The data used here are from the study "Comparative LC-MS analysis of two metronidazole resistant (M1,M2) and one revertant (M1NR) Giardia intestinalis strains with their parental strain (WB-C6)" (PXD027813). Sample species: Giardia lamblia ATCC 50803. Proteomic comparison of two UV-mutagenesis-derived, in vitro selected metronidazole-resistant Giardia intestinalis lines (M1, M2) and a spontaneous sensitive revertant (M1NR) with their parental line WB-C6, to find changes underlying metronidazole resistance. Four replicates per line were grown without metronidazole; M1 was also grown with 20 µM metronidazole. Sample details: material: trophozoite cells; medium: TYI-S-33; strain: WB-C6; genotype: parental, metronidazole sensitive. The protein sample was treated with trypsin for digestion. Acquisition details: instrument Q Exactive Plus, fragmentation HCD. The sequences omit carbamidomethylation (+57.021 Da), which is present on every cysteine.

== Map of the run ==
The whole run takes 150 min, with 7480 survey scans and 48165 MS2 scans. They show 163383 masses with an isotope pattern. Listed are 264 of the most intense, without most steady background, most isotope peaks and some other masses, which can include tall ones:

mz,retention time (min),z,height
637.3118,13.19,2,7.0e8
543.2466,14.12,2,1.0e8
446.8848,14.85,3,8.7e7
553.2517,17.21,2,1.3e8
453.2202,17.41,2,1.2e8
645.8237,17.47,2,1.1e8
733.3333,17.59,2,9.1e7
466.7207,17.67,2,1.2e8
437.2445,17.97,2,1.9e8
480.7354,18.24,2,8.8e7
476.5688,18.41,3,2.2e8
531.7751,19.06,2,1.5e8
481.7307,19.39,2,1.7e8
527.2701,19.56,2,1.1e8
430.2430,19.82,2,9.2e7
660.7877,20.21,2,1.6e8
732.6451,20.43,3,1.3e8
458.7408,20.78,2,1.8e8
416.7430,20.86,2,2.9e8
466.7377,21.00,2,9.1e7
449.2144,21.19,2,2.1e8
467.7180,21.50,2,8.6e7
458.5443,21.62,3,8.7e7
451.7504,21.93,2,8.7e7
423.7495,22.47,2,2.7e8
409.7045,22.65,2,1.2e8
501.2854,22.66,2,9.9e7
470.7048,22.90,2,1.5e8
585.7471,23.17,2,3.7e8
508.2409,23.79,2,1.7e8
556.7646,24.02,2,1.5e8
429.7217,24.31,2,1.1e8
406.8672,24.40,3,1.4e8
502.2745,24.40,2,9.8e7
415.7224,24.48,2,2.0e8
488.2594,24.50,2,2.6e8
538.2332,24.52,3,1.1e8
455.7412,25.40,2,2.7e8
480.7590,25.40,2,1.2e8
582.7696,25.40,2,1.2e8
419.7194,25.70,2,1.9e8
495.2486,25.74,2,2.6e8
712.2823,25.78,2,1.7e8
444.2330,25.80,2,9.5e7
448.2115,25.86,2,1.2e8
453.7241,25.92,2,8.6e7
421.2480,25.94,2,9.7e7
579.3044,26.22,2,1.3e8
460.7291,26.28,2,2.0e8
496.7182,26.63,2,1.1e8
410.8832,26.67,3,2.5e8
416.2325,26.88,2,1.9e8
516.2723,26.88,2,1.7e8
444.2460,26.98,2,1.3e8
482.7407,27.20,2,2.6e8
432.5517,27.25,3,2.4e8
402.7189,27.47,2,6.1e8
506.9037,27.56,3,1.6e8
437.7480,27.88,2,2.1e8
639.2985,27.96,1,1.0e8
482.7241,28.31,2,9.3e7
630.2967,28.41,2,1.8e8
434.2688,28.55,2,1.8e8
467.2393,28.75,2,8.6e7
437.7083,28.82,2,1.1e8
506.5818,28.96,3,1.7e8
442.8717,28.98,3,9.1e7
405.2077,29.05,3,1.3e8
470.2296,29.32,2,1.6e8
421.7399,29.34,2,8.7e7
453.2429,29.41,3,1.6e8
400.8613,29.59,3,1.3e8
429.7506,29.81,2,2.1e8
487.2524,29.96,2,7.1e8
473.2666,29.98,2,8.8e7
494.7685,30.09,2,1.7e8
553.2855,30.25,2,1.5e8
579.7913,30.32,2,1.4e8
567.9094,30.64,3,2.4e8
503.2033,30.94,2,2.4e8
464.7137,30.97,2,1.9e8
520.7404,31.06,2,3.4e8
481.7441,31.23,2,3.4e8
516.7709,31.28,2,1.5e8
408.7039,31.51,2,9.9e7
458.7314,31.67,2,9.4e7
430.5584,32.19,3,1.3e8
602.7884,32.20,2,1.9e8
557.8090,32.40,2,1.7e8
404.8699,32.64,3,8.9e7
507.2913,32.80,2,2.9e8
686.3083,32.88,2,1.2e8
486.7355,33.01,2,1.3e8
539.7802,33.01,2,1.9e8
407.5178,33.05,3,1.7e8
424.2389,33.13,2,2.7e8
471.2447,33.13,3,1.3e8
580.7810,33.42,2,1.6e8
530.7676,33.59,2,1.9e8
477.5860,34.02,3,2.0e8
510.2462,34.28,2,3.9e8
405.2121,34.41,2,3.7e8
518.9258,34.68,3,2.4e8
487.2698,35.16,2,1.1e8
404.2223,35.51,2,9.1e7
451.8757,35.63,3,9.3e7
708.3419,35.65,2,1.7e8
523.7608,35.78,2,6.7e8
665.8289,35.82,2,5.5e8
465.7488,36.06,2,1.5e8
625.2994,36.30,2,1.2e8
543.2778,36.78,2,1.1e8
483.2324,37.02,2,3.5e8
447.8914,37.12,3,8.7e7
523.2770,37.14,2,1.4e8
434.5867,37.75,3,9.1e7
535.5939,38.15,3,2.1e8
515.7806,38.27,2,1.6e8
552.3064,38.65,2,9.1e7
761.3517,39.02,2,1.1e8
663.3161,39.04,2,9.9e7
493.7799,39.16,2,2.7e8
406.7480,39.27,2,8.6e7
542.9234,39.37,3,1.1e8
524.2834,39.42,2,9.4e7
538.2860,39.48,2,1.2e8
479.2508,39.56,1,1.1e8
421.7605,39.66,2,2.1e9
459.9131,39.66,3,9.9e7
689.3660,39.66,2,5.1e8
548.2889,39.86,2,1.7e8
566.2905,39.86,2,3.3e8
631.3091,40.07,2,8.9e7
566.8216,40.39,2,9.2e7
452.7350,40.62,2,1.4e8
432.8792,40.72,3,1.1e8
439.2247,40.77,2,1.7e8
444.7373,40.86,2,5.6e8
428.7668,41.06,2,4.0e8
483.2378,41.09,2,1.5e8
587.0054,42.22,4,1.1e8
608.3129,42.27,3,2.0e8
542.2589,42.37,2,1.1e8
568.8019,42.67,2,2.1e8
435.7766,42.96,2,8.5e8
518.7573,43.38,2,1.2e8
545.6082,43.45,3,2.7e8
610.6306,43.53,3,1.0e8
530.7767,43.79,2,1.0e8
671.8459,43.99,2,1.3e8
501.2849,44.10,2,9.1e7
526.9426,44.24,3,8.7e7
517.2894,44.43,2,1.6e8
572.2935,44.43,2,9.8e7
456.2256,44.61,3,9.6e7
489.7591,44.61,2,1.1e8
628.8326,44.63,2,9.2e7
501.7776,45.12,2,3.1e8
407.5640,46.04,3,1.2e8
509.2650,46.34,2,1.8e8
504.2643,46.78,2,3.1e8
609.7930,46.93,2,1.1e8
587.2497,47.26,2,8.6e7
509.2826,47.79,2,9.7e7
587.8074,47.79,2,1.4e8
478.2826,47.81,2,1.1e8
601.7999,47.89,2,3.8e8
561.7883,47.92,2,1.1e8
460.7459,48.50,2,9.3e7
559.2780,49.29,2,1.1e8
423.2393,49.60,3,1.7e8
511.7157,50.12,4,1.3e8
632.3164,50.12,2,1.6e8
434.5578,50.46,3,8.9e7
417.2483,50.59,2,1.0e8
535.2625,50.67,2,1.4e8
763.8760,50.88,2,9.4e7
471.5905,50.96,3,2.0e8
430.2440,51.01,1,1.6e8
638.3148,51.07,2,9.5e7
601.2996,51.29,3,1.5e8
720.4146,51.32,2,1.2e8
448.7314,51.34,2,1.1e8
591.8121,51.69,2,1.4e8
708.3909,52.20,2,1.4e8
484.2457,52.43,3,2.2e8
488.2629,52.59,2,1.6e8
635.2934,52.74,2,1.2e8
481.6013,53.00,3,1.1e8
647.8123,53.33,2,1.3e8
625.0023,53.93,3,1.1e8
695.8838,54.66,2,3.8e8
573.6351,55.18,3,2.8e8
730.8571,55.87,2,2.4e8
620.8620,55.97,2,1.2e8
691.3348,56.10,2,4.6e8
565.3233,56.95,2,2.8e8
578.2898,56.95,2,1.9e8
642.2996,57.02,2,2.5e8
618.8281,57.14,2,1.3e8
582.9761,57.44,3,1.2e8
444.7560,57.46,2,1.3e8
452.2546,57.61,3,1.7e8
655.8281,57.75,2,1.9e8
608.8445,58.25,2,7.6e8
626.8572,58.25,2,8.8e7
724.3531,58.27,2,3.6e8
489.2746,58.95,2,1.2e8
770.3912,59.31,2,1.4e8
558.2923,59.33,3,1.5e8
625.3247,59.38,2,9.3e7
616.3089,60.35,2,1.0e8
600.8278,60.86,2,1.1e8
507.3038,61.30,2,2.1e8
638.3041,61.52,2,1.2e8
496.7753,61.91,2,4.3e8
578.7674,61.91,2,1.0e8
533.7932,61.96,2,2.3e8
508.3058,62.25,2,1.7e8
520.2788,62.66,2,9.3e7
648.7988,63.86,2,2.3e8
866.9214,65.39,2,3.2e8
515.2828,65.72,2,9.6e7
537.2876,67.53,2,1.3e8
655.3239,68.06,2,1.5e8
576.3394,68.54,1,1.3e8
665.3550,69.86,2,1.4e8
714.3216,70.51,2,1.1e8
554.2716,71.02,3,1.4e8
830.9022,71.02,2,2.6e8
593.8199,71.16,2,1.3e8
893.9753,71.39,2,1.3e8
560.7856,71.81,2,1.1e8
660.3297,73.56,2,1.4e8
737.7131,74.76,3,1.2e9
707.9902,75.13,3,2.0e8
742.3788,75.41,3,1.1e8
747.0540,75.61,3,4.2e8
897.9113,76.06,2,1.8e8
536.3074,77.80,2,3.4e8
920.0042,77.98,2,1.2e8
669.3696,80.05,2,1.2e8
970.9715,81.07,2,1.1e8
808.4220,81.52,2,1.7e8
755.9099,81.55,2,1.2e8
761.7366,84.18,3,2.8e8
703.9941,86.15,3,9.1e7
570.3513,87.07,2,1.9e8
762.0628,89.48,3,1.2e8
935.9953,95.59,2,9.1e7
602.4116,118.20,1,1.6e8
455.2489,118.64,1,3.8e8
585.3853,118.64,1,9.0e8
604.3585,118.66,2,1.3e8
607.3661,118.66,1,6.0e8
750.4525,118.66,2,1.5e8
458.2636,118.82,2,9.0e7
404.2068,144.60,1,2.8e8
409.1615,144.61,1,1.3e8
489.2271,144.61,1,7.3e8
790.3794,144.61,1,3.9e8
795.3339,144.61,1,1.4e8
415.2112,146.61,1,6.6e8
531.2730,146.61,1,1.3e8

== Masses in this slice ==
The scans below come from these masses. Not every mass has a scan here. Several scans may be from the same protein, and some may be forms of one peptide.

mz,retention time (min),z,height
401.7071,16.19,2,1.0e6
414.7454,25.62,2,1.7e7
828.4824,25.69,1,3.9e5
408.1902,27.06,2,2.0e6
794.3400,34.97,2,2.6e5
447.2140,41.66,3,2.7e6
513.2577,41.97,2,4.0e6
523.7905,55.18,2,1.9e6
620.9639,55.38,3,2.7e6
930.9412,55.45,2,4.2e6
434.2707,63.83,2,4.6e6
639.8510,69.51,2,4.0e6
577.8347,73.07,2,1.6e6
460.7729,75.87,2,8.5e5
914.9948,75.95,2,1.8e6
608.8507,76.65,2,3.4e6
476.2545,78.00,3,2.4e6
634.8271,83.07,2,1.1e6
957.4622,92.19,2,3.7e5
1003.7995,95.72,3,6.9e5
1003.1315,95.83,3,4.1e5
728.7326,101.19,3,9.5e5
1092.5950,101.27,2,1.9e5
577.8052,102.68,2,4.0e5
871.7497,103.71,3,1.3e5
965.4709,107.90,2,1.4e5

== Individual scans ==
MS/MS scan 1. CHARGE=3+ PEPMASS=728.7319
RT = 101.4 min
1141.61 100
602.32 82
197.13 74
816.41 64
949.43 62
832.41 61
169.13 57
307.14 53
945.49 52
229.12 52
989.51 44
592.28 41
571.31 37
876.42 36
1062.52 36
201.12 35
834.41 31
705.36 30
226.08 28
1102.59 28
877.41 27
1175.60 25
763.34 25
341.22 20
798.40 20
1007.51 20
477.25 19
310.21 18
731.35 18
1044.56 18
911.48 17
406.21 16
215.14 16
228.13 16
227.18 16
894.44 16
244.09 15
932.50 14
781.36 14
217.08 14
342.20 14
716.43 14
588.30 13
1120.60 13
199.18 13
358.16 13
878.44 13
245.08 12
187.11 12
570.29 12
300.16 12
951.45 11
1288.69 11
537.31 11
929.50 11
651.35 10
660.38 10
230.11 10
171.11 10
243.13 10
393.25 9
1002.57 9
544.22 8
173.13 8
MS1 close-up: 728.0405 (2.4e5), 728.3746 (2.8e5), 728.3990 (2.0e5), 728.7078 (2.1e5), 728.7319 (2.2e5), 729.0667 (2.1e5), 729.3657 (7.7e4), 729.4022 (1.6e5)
Proposed peptides: {"QTLSSAIDLLPVITEPSAAEK picked at isotope +1": "secure, 99%"}
Protein: Uncharacterized protein (GL50803_0010608, A8BP52)
Peaks accounted for:
602.32 y(6)
731.35 y(7)
832.41 y(8)
945.49 y(9)
1044.56 y(10)
1141.61 y(11)
571.31 y(11)++
230.11 b(2)
588.30 b(6)
816.41 b(8)
929.50 b(9)
570.29 b(6)-H2O
798.40 b(8)-H2O
911.48 b(9)-H2O
300.16 internal AID
310.21 internal LPV
342.20 internal IDL

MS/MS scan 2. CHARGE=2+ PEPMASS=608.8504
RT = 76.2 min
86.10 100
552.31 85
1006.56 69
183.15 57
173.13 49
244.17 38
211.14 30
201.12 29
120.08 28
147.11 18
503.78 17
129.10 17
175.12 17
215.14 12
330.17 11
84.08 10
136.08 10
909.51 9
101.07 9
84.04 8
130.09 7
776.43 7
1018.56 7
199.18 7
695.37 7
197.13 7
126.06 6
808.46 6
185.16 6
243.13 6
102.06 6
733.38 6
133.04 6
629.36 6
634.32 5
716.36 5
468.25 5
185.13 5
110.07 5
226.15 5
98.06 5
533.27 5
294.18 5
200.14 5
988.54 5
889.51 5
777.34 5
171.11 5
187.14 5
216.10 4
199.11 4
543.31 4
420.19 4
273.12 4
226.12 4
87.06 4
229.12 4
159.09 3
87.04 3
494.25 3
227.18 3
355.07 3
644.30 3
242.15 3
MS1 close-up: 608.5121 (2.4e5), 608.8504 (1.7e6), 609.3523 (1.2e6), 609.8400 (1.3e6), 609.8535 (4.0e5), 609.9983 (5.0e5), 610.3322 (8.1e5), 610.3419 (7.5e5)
Proposed peptides: {"LPPTLNLSSFK": "secure, 99%"}
Protein: Uncharacterized protein (GL50803_0017195, A8BII4)
Peaks accounted for:
147.11 y(1)
294.18 y(2)
468.25 y(4)
695.37 y(6)
808.46 y(7)
909.51 y(8)
1006.56 y(9)
503.78 y(9)++
552.31 y(10)++
211.14 b(2)
129.10 y(1)-H2O
130.09 y(1)-NH3
988.54 y(9)-H2O
543.31 y(10)-H2O++
183.15 a(2)
171.11 internal PT-CO
173.13 internal LS-CO
187.14 internal TL-CO
197.13 internal TL-H2O
199.11 internal PT
201.12 internal LS
215.14 internal TL
84.08 imm K-NH3
86.10 imm L/I
87.06 imm N
120.08 imm F

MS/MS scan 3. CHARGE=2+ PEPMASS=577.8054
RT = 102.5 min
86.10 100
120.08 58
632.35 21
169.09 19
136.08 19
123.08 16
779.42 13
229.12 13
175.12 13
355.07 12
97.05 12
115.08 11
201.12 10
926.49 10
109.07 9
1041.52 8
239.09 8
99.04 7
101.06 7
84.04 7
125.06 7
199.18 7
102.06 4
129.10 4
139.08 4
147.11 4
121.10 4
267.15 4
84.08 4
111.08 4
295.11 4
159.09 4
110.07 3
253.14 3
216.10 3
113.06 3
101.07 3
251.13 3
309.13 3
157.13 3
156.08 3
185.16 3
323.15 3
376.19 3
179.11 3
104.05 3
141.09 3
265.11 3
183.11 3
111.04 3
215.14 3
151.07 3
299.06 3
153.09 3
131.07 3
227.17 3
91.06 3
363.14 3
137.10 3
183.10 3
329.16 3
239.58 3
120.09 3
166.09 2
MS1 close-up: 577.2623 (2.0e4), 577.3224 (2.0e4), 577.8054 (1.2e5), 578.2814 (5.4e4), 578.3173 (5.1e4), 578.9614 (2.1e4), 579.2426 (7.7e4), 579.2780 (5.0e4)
Proposed peptides: {"LDFFCILAR": "secure, 99%"}
Protein: Uncharacterized protein (GL50803_0010608, A8BP52)
Peaks accounted for:
175.12 y(1)
632.35 y(5)
779.42 y(6)
926.49 y(7)
1041.52 y(8)
229.12 b(2)
376.19 b(3)
201.12 a(2)
199.18 internal IL-CO
227.17 internal IL
86.10 imm L/I
120.08 imm F

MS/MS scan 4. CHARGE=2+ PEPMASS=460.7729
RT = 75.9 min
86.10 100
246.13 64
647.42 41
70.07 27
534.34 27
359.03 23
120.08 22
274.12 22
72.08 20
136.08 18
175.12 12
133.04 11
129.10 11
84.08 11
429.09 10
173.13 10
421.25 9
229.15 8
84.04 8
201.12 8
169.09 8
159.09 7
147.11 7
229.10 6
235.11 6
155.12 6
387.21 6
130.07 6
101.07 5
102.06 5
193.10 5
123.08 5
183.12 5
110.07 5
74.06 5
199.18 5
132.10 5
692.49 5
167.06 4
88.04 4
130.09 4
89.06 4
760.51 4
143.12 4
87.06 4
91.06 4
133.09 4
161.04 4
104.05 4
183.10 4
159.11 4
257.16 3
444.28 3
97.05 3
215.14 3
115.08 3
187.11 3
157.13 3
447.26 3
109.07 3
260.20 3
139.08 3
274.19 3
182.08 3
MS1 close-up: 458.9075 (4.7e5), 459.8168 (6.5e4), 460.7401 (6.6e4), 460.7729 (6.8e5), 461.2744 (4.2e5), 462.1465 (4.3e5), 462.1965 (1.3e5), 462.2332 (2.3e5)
Proposed peptides: {"CLILFVR": "secure, 99%"}
Protein: Uncharacterized protein (GL50803_0010608, A8BP52)
Peaks accounted for:
175.12 y(1)
274.19 y(2)
421.25 y(3)
534.34 y(4)
647.42 y(5)
760.51 y(6)
274.12 b(2)
387.21 b(3)
257.16 y(2)-NH3
133.04 a(1)
246.13 a(2)
72.08 imm V
86.10 imm L/I
120.08 imm F

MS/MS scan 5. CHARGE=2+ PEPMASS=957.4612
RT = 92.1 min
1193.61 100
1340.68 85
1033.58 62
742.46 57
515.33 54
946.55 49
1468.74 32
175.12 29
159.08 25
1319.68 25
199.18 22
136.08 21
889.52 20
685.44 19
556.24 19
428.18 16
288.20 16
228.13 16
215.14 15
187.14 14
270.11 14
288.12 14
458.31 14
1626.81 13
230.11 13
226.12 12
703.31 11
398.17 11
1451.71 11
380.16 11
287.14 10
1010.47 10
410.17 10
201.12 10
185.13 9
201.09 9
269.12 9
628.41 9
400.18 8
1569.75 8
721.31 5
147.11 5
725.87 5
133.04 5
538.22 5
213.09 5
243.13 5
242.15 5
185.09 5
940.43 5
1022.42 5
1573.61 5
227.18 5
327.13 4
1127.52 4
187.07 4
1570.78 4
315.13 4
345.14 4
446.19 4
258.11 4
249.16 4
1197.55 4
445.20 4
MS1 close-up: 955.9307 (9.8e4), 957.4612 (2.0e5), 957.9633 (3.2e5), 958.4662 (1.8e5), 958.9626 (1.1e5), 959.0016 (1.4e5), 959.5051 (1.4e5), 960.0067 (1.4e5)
Proposed peptides: {"SAEGTQFCSGFGGIGGLLR": "secure, 99%"}
Protein: Eukaryotic peptide chain release factor subunit 1 (ERF1, Q9NCP1)
Peaks accounted for:
175.12 y(1)
288.20 y(2)
458.31 y(4)
515.33 y(5)
628.41 y(6)
685.44 y(7)
742.46 y(8)
889.52 y(9)
946.55 y(10)
1033.58 y(11)
1193.61 y(12)
1340.68 y(13)
1468.74 y(14)
1626.81 y(16)
159.08 b(2)
288.12 b(3)
345.14 b(4)
446.19 b(5)
721.31 b(7)
1451.71 y(14)-NH3
725.87 y(14)-H2O++
270.11 b(3)-H2O
327.13 b(4)-H2O
428.18 b(5)-H2O
556.24 b(6)-H2O
703.31 b(7)-H2O
187.07 internal EG
199.18 internal LL-CO
201.09 internal AE
227.18 internal LL
228.13 internal GGI
230.11 internal TQ
258.11 internal AEG
269.12 internal GTQ-H2O
287.14 internal GTQ
133.04 imm C(cam)

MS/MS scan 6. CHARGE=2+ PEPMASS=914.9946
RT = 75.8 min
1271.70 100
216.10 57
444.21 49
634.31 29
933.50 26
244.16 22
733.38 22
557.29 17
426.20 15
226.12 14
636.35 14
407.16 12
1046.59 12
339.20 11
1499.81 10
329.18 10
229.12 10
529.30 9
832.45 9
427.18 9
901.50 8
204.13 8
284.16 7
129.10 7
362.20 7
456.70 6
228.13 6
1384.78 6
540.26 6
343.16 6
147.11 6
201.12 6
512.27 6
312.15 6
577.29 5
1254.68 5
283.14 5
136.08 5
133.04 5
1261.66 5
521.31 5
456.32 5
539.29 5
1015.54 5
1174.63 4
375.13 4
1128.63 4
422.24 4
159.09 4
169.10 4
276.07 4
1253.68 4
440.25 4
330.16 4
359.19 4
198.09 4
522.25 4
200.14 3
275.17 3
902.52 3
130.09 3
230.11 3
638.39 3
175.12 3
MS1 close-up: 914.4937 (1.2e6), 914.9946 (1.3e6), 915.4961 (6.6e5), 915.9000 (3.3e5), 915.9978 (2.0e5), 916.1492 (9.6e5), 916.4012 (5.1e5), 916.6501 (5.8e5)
Proposed peptides: {"TNIDLPQITVVGSQSAGK picked at isotope +1": "probable, 90%"}
Peaks accounted for:
147.11 y(1)
204.13 y(2)
275.17 y(3)
362.20 y(4)
577.29 y(6)
634.31 y(7)
733.38 y(8)
832.45 y(9)
933.50 y(10)
1046.59 y(11)
1174.63 y(12)
1271.70 y(13)
636.35 y(13)++
1384.78 y(14)
1499.81 y(15)
216.10 b(2)
329.18 b(3)
444.21 b(4)
557.29 b(5)
129.10 y(1)-H2O
130.09 y(1)-NH3
1253.68 y(13)-H2O
1254.68 y(13)-NH3
198.09 b(2)-H2O
312.15 b(3)-NH3
426.20 b(4)-H2O
427.18 b(4)-NH3
539.29 b(5)-H2O
540.26 b(5)-NH3
529.30 a(5)
200.14 internal NI-CO
201.12 internal TV
226.12 internal PQ
228.13 internal NI
229.12 internal ID
339.20 internal LPQ
343.16 internal NID
440.25 internal PQIT

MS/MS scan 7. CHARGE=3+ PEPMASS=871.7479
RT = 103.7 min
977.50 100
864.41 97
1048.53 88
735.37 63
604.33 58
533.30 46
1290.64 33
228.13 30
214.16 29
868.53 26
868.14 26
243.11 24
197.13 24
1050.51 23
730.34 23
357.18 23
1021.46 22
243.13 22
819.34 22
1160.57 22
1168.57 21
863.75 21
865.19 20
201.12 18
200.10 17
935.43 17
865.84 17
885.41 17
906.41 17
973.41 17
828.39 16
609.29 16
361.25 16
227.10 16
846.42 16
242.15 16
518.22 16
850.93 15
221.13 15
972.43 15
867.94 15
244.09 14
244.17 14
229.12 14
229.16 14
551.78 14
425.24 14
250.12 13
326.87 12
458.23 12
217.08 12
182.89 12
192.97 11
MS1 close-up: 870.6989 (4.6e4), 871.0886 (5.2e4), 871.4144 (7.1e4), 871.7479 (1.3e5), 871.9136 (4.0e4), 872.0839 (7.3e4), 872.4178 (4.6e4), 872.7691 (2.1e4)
Proposed peptides: {"QIDINYGGEQGFNQAIEMAGDTLK picked at isotope +1": "probable, 90%"}
Protein: Eukaryotic peptide chain release factor subunit 1 (ERF1, Q9NCP1)
Peaks accounted for:
361.25 y(3)
533.30 y(5)
604.33 y(6)
735.37 y(7)
864.41 y(8)
977.50 y(9)
1048.53 y(10)
1290.64 y(12)
242.15 b(2)
357.18 b(3)
730.34 b(6)-NH3
972.43 b(9)-H2O
214.16 a(2)
200.10 internal QA
201.12 internal ID-CO
217.08 internal DT
228.13 internal IN
229.12 internal ID
243.11 internal NQ
243.13 internal IE
244.09 internal GGE

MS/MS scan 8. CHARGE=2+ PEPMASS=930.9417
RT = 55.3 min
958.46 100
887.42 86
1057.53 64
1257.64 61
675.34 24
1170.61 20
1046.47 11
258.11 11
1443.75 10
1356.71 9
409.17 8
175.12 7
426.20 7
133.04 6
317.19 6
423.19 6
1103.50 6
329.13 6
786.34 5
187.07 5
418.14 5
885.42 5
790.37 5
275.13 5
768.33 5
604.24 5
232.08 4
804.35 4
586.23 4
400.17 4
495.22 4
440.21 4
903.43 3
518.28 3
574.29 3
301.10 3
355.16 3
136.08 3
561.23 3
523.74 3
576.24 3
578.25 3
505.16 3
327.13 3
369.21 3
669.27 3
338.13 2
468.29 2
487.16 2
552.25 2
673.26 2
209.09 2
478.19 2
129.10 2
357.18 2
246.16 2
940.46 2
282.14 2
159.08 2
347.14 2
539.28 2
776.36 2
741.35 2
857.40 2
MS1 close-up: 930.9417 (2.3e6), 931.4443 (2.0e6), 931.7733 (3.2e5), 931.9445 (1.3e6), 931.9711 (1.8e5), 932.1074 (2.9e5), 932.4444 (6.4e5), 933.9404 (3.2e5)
Proposed peptides: {"GEACSVSLVAPDTGAEAAR": "secure, 99%"}
Protein: Uncharacterized protein (GL50803_0017195, A8BII4)
Peaks accounted for:
175.12 y(1)
246.16 y(2)
317.19 y(3)
574.29 y(6)
675.34 y(7)
790.37 y(8)
887.42 y(9)
958.46 y(10)
1057.53 y(11)
1170.61 y(12)
1257.64 y(13)
1356.71 y(14)
1443.75 y(15)
187.07 b(2)
258.11 b(3)
418.14 b(4)
604.24 b(6)
804.35 b(8)
903.43 b(9)
940.46 y(10)-H2O
487.16 b(5)-H2O
586.23 b(6)-H2O
673.26 b(7)-H2O
786.34 b(8)-H2O
885.42 b(9)-H2O
159.08 a(2)
576.24 a(6)
776.36 a(8)
232.08 internal AC
329.13 internal CSV-H2O
347.14 internal CSV
133.04 imm C(cam)

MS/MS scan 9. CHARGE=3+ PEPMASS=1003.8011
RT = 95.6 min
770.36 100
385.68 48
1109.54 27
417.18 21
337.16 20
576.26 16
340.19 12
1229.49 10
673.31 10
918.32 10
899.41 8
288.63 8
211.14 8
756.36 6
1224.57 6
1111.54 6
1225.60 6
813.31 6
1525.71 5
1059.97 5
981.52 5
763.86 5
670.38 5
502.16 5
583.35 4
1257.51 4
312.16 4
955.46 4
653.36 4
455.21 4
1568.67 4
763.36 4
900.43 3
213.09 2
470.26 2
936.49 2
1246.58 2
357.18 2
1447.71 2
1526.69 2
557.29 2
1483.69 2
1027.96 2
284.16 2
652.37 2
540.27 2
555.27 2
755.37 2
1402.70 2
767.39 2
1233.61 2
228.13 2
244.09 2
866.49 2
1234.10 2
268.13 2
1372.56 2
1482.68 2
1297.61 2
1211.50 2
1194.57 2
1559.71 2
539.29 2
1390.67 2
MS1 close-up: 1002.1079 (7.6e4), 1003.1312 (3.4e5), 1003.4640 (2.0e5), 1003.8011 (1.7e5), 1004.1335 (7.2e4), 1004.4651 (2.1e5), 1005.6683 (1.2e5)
Proposed peptides: {"LIENLSPVDPDECPGFDPLEPPPGSCR picked at isotope +2": "probable, 90%"}
Protein: MORN repeat-containing protein (GL50803_0040783, A0A644F8P1)
Peaks accounted for:
576.26 y(5)
288.63 y(5)++
673.31 y(6)
337.16 y(6)++
770.36 y(7)
385.68 y(7)++
899.41 y(8)
1109.54 y(10)
555.27 y(10)++
1224.57 y(11)
1525.71 y(14)
763.36 y(14)++
470.26 b(4)
583.35 b(5)
670.38 b(6)
866.49 b(8)
981.52 b(9)
1482.68 b(13)
652.37 b(6)-H2O
653.36 b(6)-NH3
211.14 internal PL
213.09 internal DP
228.13 internal NL
244.09 internal EN
284.16 internal SPV
312.16 internal PVD
340.19 internal PLE
357.18 internal IEN
417.18 internal PGFD
455.21 internal DPLE
502.16 internal PDEC
1483.69 b(13) M+1

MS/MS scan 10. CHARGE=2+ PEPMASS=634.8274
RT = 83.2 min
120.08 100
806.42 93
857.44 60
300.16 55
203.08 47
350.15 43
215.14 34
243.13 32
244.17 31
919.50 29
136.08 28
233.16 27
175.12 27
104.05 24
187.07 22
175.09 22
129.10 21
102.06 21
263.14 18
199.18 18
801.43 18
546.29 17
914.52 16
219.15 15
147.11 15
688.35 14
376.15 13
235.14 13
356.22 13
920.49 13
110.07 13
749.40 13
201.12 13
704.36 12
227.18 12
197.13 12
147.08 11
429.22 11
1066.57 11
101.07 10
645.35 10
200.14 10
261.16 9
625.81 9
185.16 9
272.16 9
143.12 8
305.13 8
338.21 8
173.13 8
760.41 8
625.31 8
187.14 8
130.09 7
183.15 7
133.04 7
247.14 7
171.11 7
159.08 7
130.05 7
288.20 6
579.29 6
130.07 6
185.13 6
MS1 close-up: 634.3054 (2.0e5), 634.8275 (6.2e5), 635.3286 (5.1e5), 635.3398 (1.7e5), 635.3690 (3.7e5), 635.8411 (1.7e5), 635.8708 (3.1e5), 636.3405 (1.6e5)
Proposed peptides: {"MAFIGIGFQER": "secure, 99%"}
Protein: Uncharacterized protein (GL50803_0017195, A8BII4)
Peaks accounted for:
175.12 y(1)
579.29 y(4)
749.40 y(6)
806.42 y(7)
919.50 y(8)
1066.57 y(9)
203.08 b(2)
350.15 b(3)
175.09 a(2)
101.07 imm Q
102.06 imm E
104.05 imm M
120.08 imm F

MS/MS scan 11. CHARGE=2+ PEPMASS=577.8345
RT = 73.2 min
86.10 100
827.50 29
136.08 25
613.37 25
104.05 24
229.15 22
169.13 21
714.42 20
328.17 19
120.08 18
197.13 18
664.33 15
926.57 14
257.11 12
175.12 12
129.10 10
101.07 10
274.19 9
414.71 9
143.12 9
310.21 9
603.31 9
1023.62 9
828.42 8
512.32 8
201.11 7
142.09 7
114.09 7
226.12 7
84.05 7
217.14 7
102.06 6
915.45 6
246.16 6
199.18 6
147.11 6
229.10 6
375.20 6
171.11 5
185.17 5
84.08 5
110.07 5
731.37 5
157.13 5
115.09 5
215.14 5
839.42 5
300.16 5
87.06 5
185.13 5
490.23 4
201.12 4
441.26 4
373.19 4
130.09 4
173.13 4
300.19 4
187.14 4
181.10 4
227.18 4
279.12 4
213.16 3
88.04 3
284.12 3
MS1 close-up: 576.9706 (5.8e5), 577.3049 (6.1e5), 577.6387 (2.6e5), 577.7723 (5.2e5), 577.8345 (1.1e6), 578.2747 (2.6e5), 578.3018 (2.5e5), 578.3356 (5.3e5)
Proposed peptides: {"MPVLTPLEVR": "secure, 99%"}
Protein: Uncharacterized protein (GL50803_0010608, A8BP52)
Peaks accounted for:
175.12 y(1)
274.19 y(2)
613.37 y(5)
714.42 y(6)
827.50 y(7)
926.57 y(8)
1023.62 y(9)
512.32 y(9)++
229.10 b(2)
328.17 b(3)
441.26 b(4)
201.11 a(2)
169.13 internal PV-CO
185.17 internal VL-CO
187.14 internal LT-CO
197.13 internal PV
213.16 internal VL
215.14 internal LT
310.21 internal PVL
84.05 imm E-H2O
86.10 imm L/I
102.06 imm E
104.05 imm M
Looks chimeric with: IMQINTLSPQLDEAR, charge 3, m/z 576.97; its peaks: y(2) 246.16, b(3) 373.19, y(3) 375.20, y(4) 490.23, y(5) 603.31, y(6) 731.37, y(8) 915.45

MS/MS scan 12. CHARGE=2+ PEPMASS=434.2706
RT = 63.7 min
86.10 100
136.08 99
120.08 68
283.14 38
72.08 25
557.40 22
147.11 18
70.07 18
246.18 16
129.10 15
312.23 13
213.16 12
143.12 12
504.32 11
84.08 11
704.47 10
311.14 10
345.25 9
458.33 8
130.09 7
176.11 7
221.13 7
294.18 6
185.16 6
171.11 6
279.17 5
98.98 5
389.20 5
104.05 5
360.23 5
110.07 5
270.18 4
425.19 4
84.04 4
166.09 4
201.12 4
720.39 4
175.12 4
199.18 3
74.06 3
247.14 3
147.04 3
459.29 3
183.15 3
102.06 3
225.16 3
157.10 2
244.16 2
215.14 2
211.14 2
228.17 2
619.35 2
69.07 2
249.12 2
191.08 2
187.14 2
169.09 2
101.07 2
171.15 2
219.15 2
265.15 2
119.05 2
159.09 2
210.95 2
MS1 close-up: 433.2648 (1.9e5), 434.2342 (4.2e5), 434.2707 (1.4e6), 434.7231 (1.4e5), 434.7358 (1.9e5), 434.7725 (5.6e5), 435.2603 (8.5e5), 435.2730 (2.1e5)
Proposed peptides: {"YFVIVVK": "secure, 99%"}
Protein: Uncharacterized protein (GL50803_0017195, A8BII4)
Peaks accounted for:
147.11 y(1)
246.18 y(2)
345.25 y(3)
458.33 y(4)
557.40 y(5)
704.47 y(6)
311.14 b(2)
129.10 y(1)-H2O
130.09 y(1)-NH3
228.17 y(2)-H2O
283.14 a(2)
185.16 internal VI-CO
213.16 internal VI
219.15 internal FV-CO
247.14 internal FV
312.23 internal VIV
360.23 internal FVI
72.08 imm V
84.08 imm K-NH3
86.10 imm L/I
120.08 imm F
136.08 imm Y

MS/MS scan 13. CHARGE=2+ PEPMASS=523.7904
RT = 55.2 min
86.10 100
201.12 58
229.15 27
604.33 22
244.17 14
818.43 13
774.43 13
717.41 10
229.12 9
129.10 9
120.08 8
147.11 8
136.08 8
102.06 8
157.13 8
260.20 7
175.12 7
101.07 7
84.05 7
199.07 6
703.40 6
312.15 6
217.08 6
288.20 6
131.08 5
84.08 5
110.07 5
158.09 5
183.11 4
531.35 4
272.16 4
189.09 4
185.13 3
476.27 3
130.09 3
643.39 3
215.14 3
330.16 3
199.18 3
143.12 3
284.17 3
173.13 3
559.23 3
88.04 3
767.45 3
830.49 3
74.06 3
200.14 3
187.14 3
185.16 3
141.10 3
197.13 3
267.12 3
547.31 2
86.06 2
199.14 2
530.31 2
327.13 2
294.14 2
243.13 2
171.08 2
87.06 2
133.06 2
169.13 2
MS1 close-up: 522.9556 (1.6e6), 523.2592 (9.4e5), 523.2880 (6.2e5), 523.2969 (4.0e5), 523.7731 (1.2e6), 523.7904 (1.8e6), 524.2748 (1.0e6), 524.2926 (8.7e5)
Proposed peptides: {"ESLLGASELK": "secure, 99%"}
Protein: Uncharacterized protein (GL50803_0010608, A8BP52)
Peaks accounted for:
147.11 y(1)
260.20 y(2)
476.27 y(4)
547.31 y(5)
604.33 y(6)
717.41 y(7)
830.49 y(8)
217.08 b(2)
330.16 b(3)
129.10 y(1)-H2O
130.09 y(1)-NH3
199.07 b(2)-H2O
312.15 b(3)-H2O
102.06 a(1)
189.09 a(2)
84.05 imm E-H2O
84.08 imm K-NH3
86.10 imm L/I

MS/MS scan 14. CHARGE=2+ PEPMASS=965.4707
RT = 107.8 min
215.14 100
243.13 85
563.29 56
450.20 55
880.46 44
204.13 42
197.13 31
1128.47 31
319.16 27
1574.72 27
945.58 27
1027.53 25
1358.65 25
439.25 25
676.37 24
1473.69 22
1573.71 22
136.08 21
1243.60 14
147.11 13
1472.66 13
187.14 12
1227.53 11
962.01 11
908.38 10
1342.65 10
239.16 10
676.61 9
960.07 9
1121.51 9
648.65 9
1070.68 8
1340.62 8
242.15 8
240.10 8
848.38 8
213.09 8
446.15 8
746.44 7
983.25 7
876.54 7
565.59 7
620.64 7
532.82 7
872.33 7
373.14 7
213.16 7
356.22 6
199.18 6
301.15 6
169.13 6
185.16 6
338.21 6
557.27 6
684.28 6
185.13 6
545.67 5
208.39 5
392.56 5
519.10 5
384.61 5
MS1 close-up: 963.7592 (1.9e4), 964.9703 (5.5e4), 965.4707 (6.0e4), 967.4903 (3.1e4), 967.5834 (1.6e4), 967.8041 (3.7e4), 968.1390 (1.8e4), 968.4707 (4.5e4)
Proposed peptides: {"ELLTNDDTFGFIIMDGK picked at isotope +1": "secure, 99%"}
Protein: Eukaryotic peptide chain release factor subunit 1 (ERF1, Q9NCP1)
Peaks accounted for:
147.11 y(1)
204.13 y(2)
319.16 y(3)
450.20 y(4)
563.29 y(5)
676.37 y(6)
880.46 y(8)
1027.53 y(9)
1243.60 y(11)
1358.65 y(12)
1472.66 y(13)
1573.71 y(14)
243.13 b(2)
356.22 b(3)
301.15 y(3)-H2O
1340.62 y(12)-H2O
338.21 b(3)-H2O
439.25 b(4)-H2O
215.14 a(2)
446.15 internal TNDD
1574.72 y(14) M+1

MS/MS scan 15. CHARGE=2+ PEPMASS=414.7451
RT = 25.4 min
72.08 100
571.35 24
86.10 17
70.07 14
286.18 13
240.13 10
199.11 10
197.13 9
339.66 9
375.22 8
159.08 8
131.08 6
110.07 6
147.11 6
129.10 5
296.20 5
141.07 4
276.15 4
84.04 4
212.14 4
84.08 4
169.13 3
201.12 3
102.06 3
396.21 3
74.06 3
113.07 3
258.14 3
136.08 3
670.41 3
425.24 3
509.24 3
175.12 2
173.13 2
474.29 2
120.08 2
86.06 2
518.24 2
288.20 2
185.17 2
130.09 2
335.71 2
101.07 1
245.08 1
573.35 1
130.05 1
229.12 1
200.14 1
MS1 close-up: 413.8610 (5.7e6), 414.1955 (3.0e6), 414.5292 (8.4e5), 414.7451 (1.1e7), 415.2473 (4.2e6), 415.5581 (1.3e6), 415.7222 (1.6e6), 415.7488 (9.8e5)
Proposed peptides: {"GTVPVVEK": "secure, 99%"}
Protein: Uncharacterized protein (GL50803_0017195, A8BII4)
Peaks accounted for:
147.11 y(1)
276.15 y(2)
375.22 y(3)
474.29 y(4)
571.35 y(5)
286.18 y(5)++
670.41 y(6)
335.71 y(6)++
159.08 b(2)
258.14 b(3)
129.10 y(1)-H2O
130.09 y(1)-NH3
141.07 b(2)-H2O
240.13 b(3)-H2O
131.08 a(2)
169.13 internal VP-CO
173.13 internal TV-CO
197.13 internal VP
201.12 internal TV
229.12 internal VE
296.20 internal VPV
425.24 internal PVVE
70.07 imm P
72.08 imm V
74.06 imm T
84.04 imm E-H2O
84.08 imm K-NH3
102.06 imm E

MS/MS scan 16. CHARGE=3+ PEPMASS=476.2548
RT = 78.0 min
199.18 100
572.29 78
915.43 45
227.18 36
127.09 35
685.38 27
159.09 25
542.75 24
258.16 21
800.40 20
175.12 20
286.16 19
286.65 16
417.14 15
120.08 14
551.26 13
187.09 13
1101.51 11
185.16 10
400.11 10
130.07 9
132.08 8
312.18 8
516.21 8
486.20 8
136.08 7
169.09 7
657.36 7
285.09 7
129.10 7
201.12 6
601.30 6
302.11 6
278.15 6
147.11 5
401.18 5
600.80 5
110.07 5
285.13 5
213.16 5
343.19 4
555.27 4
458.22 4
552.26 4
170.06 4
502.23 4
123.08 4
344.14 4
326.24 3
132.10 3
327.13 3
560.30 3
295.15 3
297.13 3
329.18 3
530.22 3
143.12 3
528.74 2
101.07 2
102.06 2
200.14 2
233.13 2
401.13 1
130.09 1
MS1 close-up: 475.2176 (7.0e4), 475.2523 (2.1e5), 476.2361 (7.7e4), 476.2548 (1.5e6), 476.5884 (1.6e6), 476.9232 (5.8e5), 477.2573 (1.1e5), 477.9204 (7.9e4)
Proposed peptides: {"LIVWDDLPYHR": "secure, 99%"}
Protein: Eukaryotic peptide chain release factor subunit 1 (ERF1, Q9NCP1)
Peaks accounted for:
175.12 y(1)
312.18 y(2)
572.29 y(4)
286.65 y(4)++
685.38 y(5)
343.19 y(5)++
800.40 y(6)
915.43 y(7)
458.22 y(7)++
1101.51 y(8)
551.26 y(8)++
600.80 y(9)++
227.18 b(2)
326.24 b(3)
295.15 y(2)-NH3
555.27 y(4)-NH3
542.75 y(8)-NH3++
199.18 a(2)
185.16 internal IV-CO
213.16 internal IV
258.16 internal VW-CO
286.16 internal VW
302.11 internal WD
344.14 internal DDL
401.18 internal VWD
417.14 internal WDD
516.21 internal VWDD
530.22 internal WDDL
110.07 imm H
136.08 imm Y
159.09 imm W
601.30 y(9)++ M+1

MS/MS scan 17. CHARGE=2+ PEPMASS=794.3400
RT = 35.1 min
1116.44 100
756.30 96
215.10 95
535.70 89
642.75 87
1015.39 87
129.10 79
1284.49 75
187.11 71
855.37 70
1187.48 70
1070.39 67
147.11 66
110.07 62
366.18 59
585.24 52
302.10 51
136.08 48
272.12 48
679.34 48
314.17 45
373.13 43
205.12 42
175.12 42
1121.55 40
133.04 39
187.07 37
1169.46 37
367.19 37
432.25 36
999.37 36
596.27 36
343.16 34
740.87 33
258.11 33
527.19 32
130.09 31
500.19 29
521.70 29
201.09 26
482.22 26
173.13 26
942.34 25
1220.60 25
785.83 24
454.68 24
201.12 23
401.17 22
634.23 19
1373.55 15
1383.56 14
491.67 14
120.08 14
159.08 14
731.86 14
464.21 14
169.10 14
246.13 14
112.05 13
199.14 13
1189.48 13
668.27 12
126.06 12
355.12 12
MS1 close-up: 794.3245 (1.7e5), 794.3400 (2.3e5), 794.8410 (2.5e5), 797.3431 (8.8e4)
Proposed peptides: {"AQHTDDNCGAVDVVS": "secure, 99%"}
Protein: Uncharacterized protein (GL50803_0015085, A8BA38)
Peaks accounted for:
205.12 y(2)
668.27 b(6)
942.34 b(8)
999.37 b(9)
500.19 b(9)++
1070.39 b(10)
535.70 b(10)++
1169.46 b(11)
585.24 b(11)++
1284.49 b(12)
642.75 b(12)++
1383.56 b(13)
187.11 y(2)-H2O
491.67 b(9)-NH3++
527.19 b(10)-NH3++
634.23 b(12)-NH3++
785.83 parent-NH3++
314.17 internal VDV
343.16 internal GAVD
110.07 imm H
133.04 imm C(cam)

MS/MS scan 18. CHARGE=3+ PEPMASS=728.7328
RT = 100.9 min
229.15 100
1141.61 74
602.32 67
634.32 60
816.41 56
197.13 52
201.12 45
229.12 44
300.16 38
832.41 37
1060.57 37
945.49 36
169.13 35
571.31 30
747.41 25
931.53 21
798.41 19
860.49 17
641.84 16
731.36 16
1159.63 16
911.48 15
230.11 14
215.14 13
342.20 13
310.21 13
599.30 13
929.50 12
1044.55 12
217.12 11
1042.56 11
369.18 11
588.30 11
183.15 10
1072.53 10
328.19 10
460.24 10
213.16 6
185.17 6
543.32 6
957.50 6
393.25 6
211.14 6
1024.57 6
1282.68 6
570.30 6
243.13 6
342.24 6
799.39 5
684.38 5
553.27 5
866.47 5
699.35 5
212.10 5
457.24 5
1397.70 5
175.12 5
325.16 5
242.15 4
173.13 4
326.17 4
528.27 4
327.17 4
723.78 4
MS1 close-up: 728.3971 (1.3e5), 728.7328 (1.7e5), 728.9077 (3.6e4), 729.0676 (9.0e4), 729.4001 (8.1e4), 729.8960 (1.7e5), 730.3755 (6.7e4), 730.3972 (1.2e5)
Proposed peptides: {"QTLSSAIDLLPVITEPSAAEK picked at isotope +1": "secure, 99%"}
Protein: Uncharacterized protein (GL50803_0010608, A8BP52)
Peaks accounted for:
602.32 y(6)
731.36 y(7)
832.41 y(8)
945.49 y(9)
1044.55 y(10)
1141.61 y(11)
571.31 y(11)++
230.11 b(2)
588.30 b(6)
816.41 b(8)
929.50 b(9)
212.10 b(2)-H2O
326.17 b(3)-NH3
798.41 b(8)-H2O
799.39 b(8)-NH3
911.48 b(9)-H2O
1024.57 b(10)-H2O
300.16 internal AID
310.21 internal LPV
327.17 internal PSAA
342.20 internal IDL

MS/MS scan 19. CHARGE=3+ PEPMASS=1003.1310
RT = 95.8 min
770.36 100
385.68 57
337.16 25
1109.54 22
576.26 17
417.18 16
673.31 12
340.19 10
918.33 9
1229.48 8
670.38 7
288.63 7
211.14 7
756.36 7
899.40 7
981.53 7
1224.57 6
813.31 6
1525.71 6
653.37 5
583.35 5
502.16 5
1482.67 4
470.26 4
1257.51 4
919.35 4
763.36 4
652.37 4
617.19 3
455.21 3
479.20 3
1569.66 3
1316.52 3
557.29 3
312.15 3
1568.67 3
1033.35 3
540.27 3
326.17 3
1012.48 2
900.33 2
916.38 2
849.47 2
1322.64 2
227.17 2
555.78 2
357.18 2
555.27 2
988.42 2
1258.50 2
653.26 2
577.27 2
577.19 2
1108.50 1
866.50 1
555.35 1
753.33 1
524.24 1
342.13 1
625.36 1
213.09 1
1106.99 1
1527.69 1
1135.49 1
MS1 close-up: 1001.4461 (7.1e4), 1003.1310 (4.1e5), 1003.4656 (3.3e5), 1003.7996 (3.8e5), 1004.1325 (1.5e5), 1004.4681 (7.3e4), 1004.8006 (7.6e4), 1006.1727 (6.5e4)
Proposed peptides: {"LIENLSPVDPDECPGFDPLEPPPGSCR": "secure, 99%"}
Protein: MORN repeat-containing protein (GL50803_0040783, A0A644F8P1)
Peaks accounted for:
479.20 y(4)
576.26 y(5)
288.63 y(5)++
673.31 y(6)
337.16 y(6)++
770.36 y(7)
385.68 y(7)++
899.40 y(8)
1012.48 y(9)
1109.54 y(10)
555.27 y(10)++
1224.57 y(11)
1525.71 y(14)
763.36 y(14)++
227.17 b(2)
470.26 b(4)
583.35 b(5)
670.38 b(6)
866.50 b(8)
981.53 b(9)
1322.64 b(12)
1482.67 b(13)
753.33 y(7)-NH3
652.37 b(6)-H2O
849.47 b(8)-NH3
555.35 a(5)
211.14 internal PL
213.09 internal DP
312.15 internal PVD
326.17 internal DPL
340.19 internal PLE
342.13 internal PDE
357.18 internal IEN
417.18 internal PGFD
455.21 internal DPLE
502.16 internal PDEC
524.24 internal PVDPD
555.78 y(10)++ M+1

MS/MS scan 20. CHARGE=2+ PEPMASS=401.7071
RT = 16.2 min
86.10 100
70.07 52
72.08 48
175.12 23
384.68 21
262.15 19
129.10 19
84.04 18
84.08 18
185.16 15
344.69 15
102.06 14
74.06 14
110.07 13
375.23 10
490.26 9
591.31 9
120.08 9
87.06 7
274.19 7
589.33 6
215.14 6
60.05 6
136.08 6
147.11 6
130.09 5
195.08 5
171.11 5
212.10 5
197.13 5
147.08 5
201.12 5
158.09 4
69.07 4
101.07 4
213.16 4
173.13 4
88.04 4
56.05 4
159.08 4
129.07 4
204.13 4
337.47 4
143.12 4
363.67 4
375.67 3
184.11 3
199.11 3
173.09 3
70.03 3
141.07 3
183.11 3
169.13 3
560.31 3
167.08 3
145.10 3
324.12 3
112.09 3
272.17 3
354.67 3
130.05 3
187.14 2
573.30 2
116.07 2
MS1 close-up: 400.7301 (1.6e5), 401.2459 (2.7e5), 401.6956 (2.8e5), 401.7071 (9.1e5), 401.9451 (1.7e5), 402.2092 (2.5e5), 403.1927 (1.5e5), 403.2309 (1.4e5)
Proposed peptides: {"NPTDLSR": "secure, 99%"}
Protein: Uncharacterized protein (GL50803_0010608, A8BP52)
Peaks accounted for:
175.12 y(1)
262.15 y(2)
375.23 y(3)
490.26 y(4)
591.31 y(5)
344.69 y(6)++
212.10 b(2)
158.09 y(1)-NH3
573.30 y(5)-H2O
195.08 b(2)-NH3
87.06 a(1)
184.11 a(2)
171.11 internal PT-CO
173.13 internal LS-CO
183.11 internal LS-H2O
199.11 internal PT
201.12 internal LS
60.05 imm S
70.07 imm P
74.06 imm T
86.10 imm L/I
88.04 imm D
112.09 imm R-NH3

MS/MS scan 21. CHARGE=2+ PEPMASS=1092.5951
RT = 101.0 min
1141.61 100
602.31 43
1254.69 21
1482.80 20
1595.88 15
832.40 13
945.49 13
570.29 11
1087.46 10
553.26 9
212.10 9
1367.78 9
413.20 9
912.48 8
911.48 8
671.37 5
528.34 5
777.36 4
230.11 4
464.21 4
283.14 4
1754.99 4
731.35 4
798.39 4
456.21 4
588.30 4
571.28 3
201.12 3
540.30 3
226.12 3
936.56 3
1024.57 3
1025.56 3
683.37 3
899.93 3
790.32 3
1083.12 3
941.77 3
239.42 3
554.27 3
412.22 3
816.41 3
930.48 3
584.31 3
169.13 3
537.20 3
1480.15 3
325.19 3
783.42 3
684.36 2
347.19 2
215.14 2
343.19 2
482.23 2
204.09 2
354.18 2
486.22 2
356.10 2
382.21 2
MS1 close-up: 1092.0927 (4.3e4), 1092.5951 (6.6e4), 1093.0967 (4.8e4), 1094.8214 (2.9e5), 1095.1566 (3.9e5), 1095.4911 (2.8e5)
Proposed peptides: {"QTLSSAIDLLPVITEPSAAEK picked at isotope +1": "secure, 99%"}
Protein: Uncharacterized protein (GL50803_0010608, A8BP52)
Peaks accounted for:
347.19 y(3)
602.31 y(6)
731.35 y(7)
832.40 y(8)
945.49 y(9)
1141.61 y(11)
1254.69 y(12)
1367.78 y(13)
1482.80 y(14)
1595.88 y(15)
230.11 b(2)
343.19 b(3)
588.30 b(6)
816.41 b(8)
584.31 y(6)-H2O
212.10 b(2)-H2O
325.19 b(3)-H2O
412.22 b(4)-H2O
413.20 b(4)-NH3
570.29 b(6)-H2O
683.37 b(7)-H2O
684.36 b(7)-NH3
911.48 b(9)-H2O
1024.57 b(10)-H2O
1025.56 b(10)-NH3
201.12 internal LS
215.14 internal TL
456.21 internal PSAAE
540.30 internal PVITE
912.48 b(9)-H2O M+1

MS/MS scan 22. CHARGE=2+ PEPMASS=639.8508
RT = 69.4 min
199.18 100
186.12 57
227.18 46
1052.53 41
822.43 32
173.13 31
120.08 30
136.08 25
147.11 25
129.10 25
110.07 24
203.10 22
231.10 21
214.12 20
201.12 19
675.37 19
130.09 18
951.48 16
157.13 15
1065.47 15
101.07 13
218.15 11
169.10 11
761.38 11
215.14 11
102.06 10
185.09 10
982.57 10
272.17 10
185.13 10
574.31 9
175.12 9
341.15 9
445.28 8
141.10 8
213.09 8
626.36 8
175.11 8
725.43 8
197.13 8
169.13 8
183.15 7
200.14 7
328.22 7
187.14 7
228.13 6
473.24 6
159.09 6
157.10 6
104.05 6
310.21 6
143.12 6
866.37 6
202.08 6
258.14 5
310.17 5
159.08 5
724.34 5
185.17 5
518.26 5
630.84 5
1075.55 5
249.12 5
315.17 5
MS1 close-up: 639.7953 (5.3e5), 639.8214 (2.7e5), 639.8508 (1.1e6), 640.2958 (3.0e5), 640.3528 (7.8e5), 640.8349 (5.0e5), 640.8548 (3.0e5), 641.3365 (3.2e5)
Proposed peptides: {"LLTEFTENIAK": "secure, 99%"}
Protein: Eukaryotic peptide chain release factor subunit 1 (ERF1, Q9NCP1)
Peaks accounted for:
147.11 y(1)
218.15 y(2)
445.28 y(4)
574.31 y(5)
675.37 y(6)
822.43 y(7)
951.48 y(8)
1052.53 y(9)
227.18 b(2)
328.22 b(3)
129.10 y(1)-H2O
130.09 y(1)-NH3
200.14 y(2)-H2O
201.12 y(2)-NH3
310.21 b(3)-H2O
199.18 a(2)
630.84 parent-H2O++
157.13 internal IA-CO
185.13 internal IA
187.14 internal LT-CO
197.13 internal LT-H2O
203.10 internal TE-CO
213.09 internal TE-H2O
215.14 internal LT
228.13 internal NI
231.10 internal TE
249.12 internal FT
102.06 imm E
120.08 imm F

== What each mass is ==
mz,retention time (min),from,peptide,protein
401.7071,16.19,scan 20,NPTDLSR,Uncharacterized protein (A8BP52)
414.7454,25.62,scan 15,GTVPVVEK,Uncharacterized protein (A8BII4)
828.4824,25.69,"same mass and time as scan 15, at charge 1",GTVPVVEK,Uncharacterized protein (A8BII4)
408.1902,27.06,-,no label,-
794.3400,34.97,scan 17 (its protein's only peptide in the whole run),AQHTDDNCGAVDVVS,Uncharacterized protein (A8BA38) (rests on one peptide)
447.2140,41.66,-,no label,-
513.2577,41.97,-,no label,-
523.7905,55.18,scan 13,ESLLGASELK,Uncharacterized protein (A8BP52)
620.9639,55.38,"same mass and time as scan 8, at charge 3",GEACSVSLVAPDTGAEAAR,Uncharacterized protein (A8BII4)
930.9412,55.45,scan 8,GEACSVSLVAPDTGAEAAR,Uncharacterized protein (A8BII4)
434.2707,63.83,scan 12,YFVIVVK,Uncharacterized protein (A8BII4)
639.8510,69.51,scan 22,LLTEFTENIAK,ERF1
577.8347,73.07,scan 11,MPVLTPLEVR,Uncharacterized protein (A8BP52)
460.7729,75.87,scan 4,CLILFVR,Uncharacterized protein (A8BP52)
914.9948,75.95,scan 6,TNIDLPQITVVGSQSAGK picked at isotope +1,-
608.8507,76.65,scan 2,LPPTLNLSSFK,Uncharacterized protein (A8BII4)
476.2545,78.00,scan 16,LIVWDDLPYHR,ERF1
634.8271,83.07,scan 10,MAFIGIGFQER,Uncharacterized protein (A8BII4)
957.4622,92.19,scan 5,SAEGTQFCSGFGGIGGLLR,ERF1
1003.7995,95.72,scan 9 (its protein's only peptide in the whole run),LIENLSPVDPDECPGFDPLEPPPGSCR picked at isotope +2,MORN repeat-containing protein (A0A644F8P1) (rests on one peptide)
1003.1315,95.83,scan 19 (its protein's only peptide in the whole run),LIENLSPVDPDECPGFDPLEPPPGSCR,MORN repeat-containing protein (A0A644F8P1) (rests on one peptide)
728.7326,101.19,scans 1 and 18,QTLSSAIDLLPVITEPSAAEK picked at isotope +1,Uncharacterized protein (A8BP52)
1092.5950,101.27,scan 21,QTLSSAIDLLPVITEPSAAEK picked at isotope +1,Uncharacterized protein (A8BP52)
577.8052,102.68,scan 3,LDFFCILAR,Uncharacterized protein (A8BP52)
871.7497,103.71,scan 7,QIDINYGGEQGFNQAIEMAGDTLK picked at isotope +1,ERF1
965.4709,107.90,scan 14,ELLTNDDTFGFIIMDGK picked at isotope +1,ERF1

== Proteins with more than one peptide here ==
- Scans 1, 3, 4, 11, 13, 18, 20 and 21: 6 peptides of Uncharacterized protein (GL50803_0010608, A8BP52). These scans cover residues 25-31, 372-380, 484-504, 556-565, 743-752 and 756-762 of its 929 residues.
- Scans 2, 8, 10, 12 and 15: 5 peptides of Uncharacterized protein (GL50803_0017195, A8BII4). These scans cover residues 18-28, 49-67, 74-81, 88-94 and 101-111 of its 178 residues.
- Scans 5, 7, 14, 16 and 22: 5 peptides of Eukaryotic peptide chain release factor subunit 1 (ERF1, Q9NCP1). These scans cover residues 143-159, 263-286, 296-306, 330-340 and 411-429 of its 457 residues.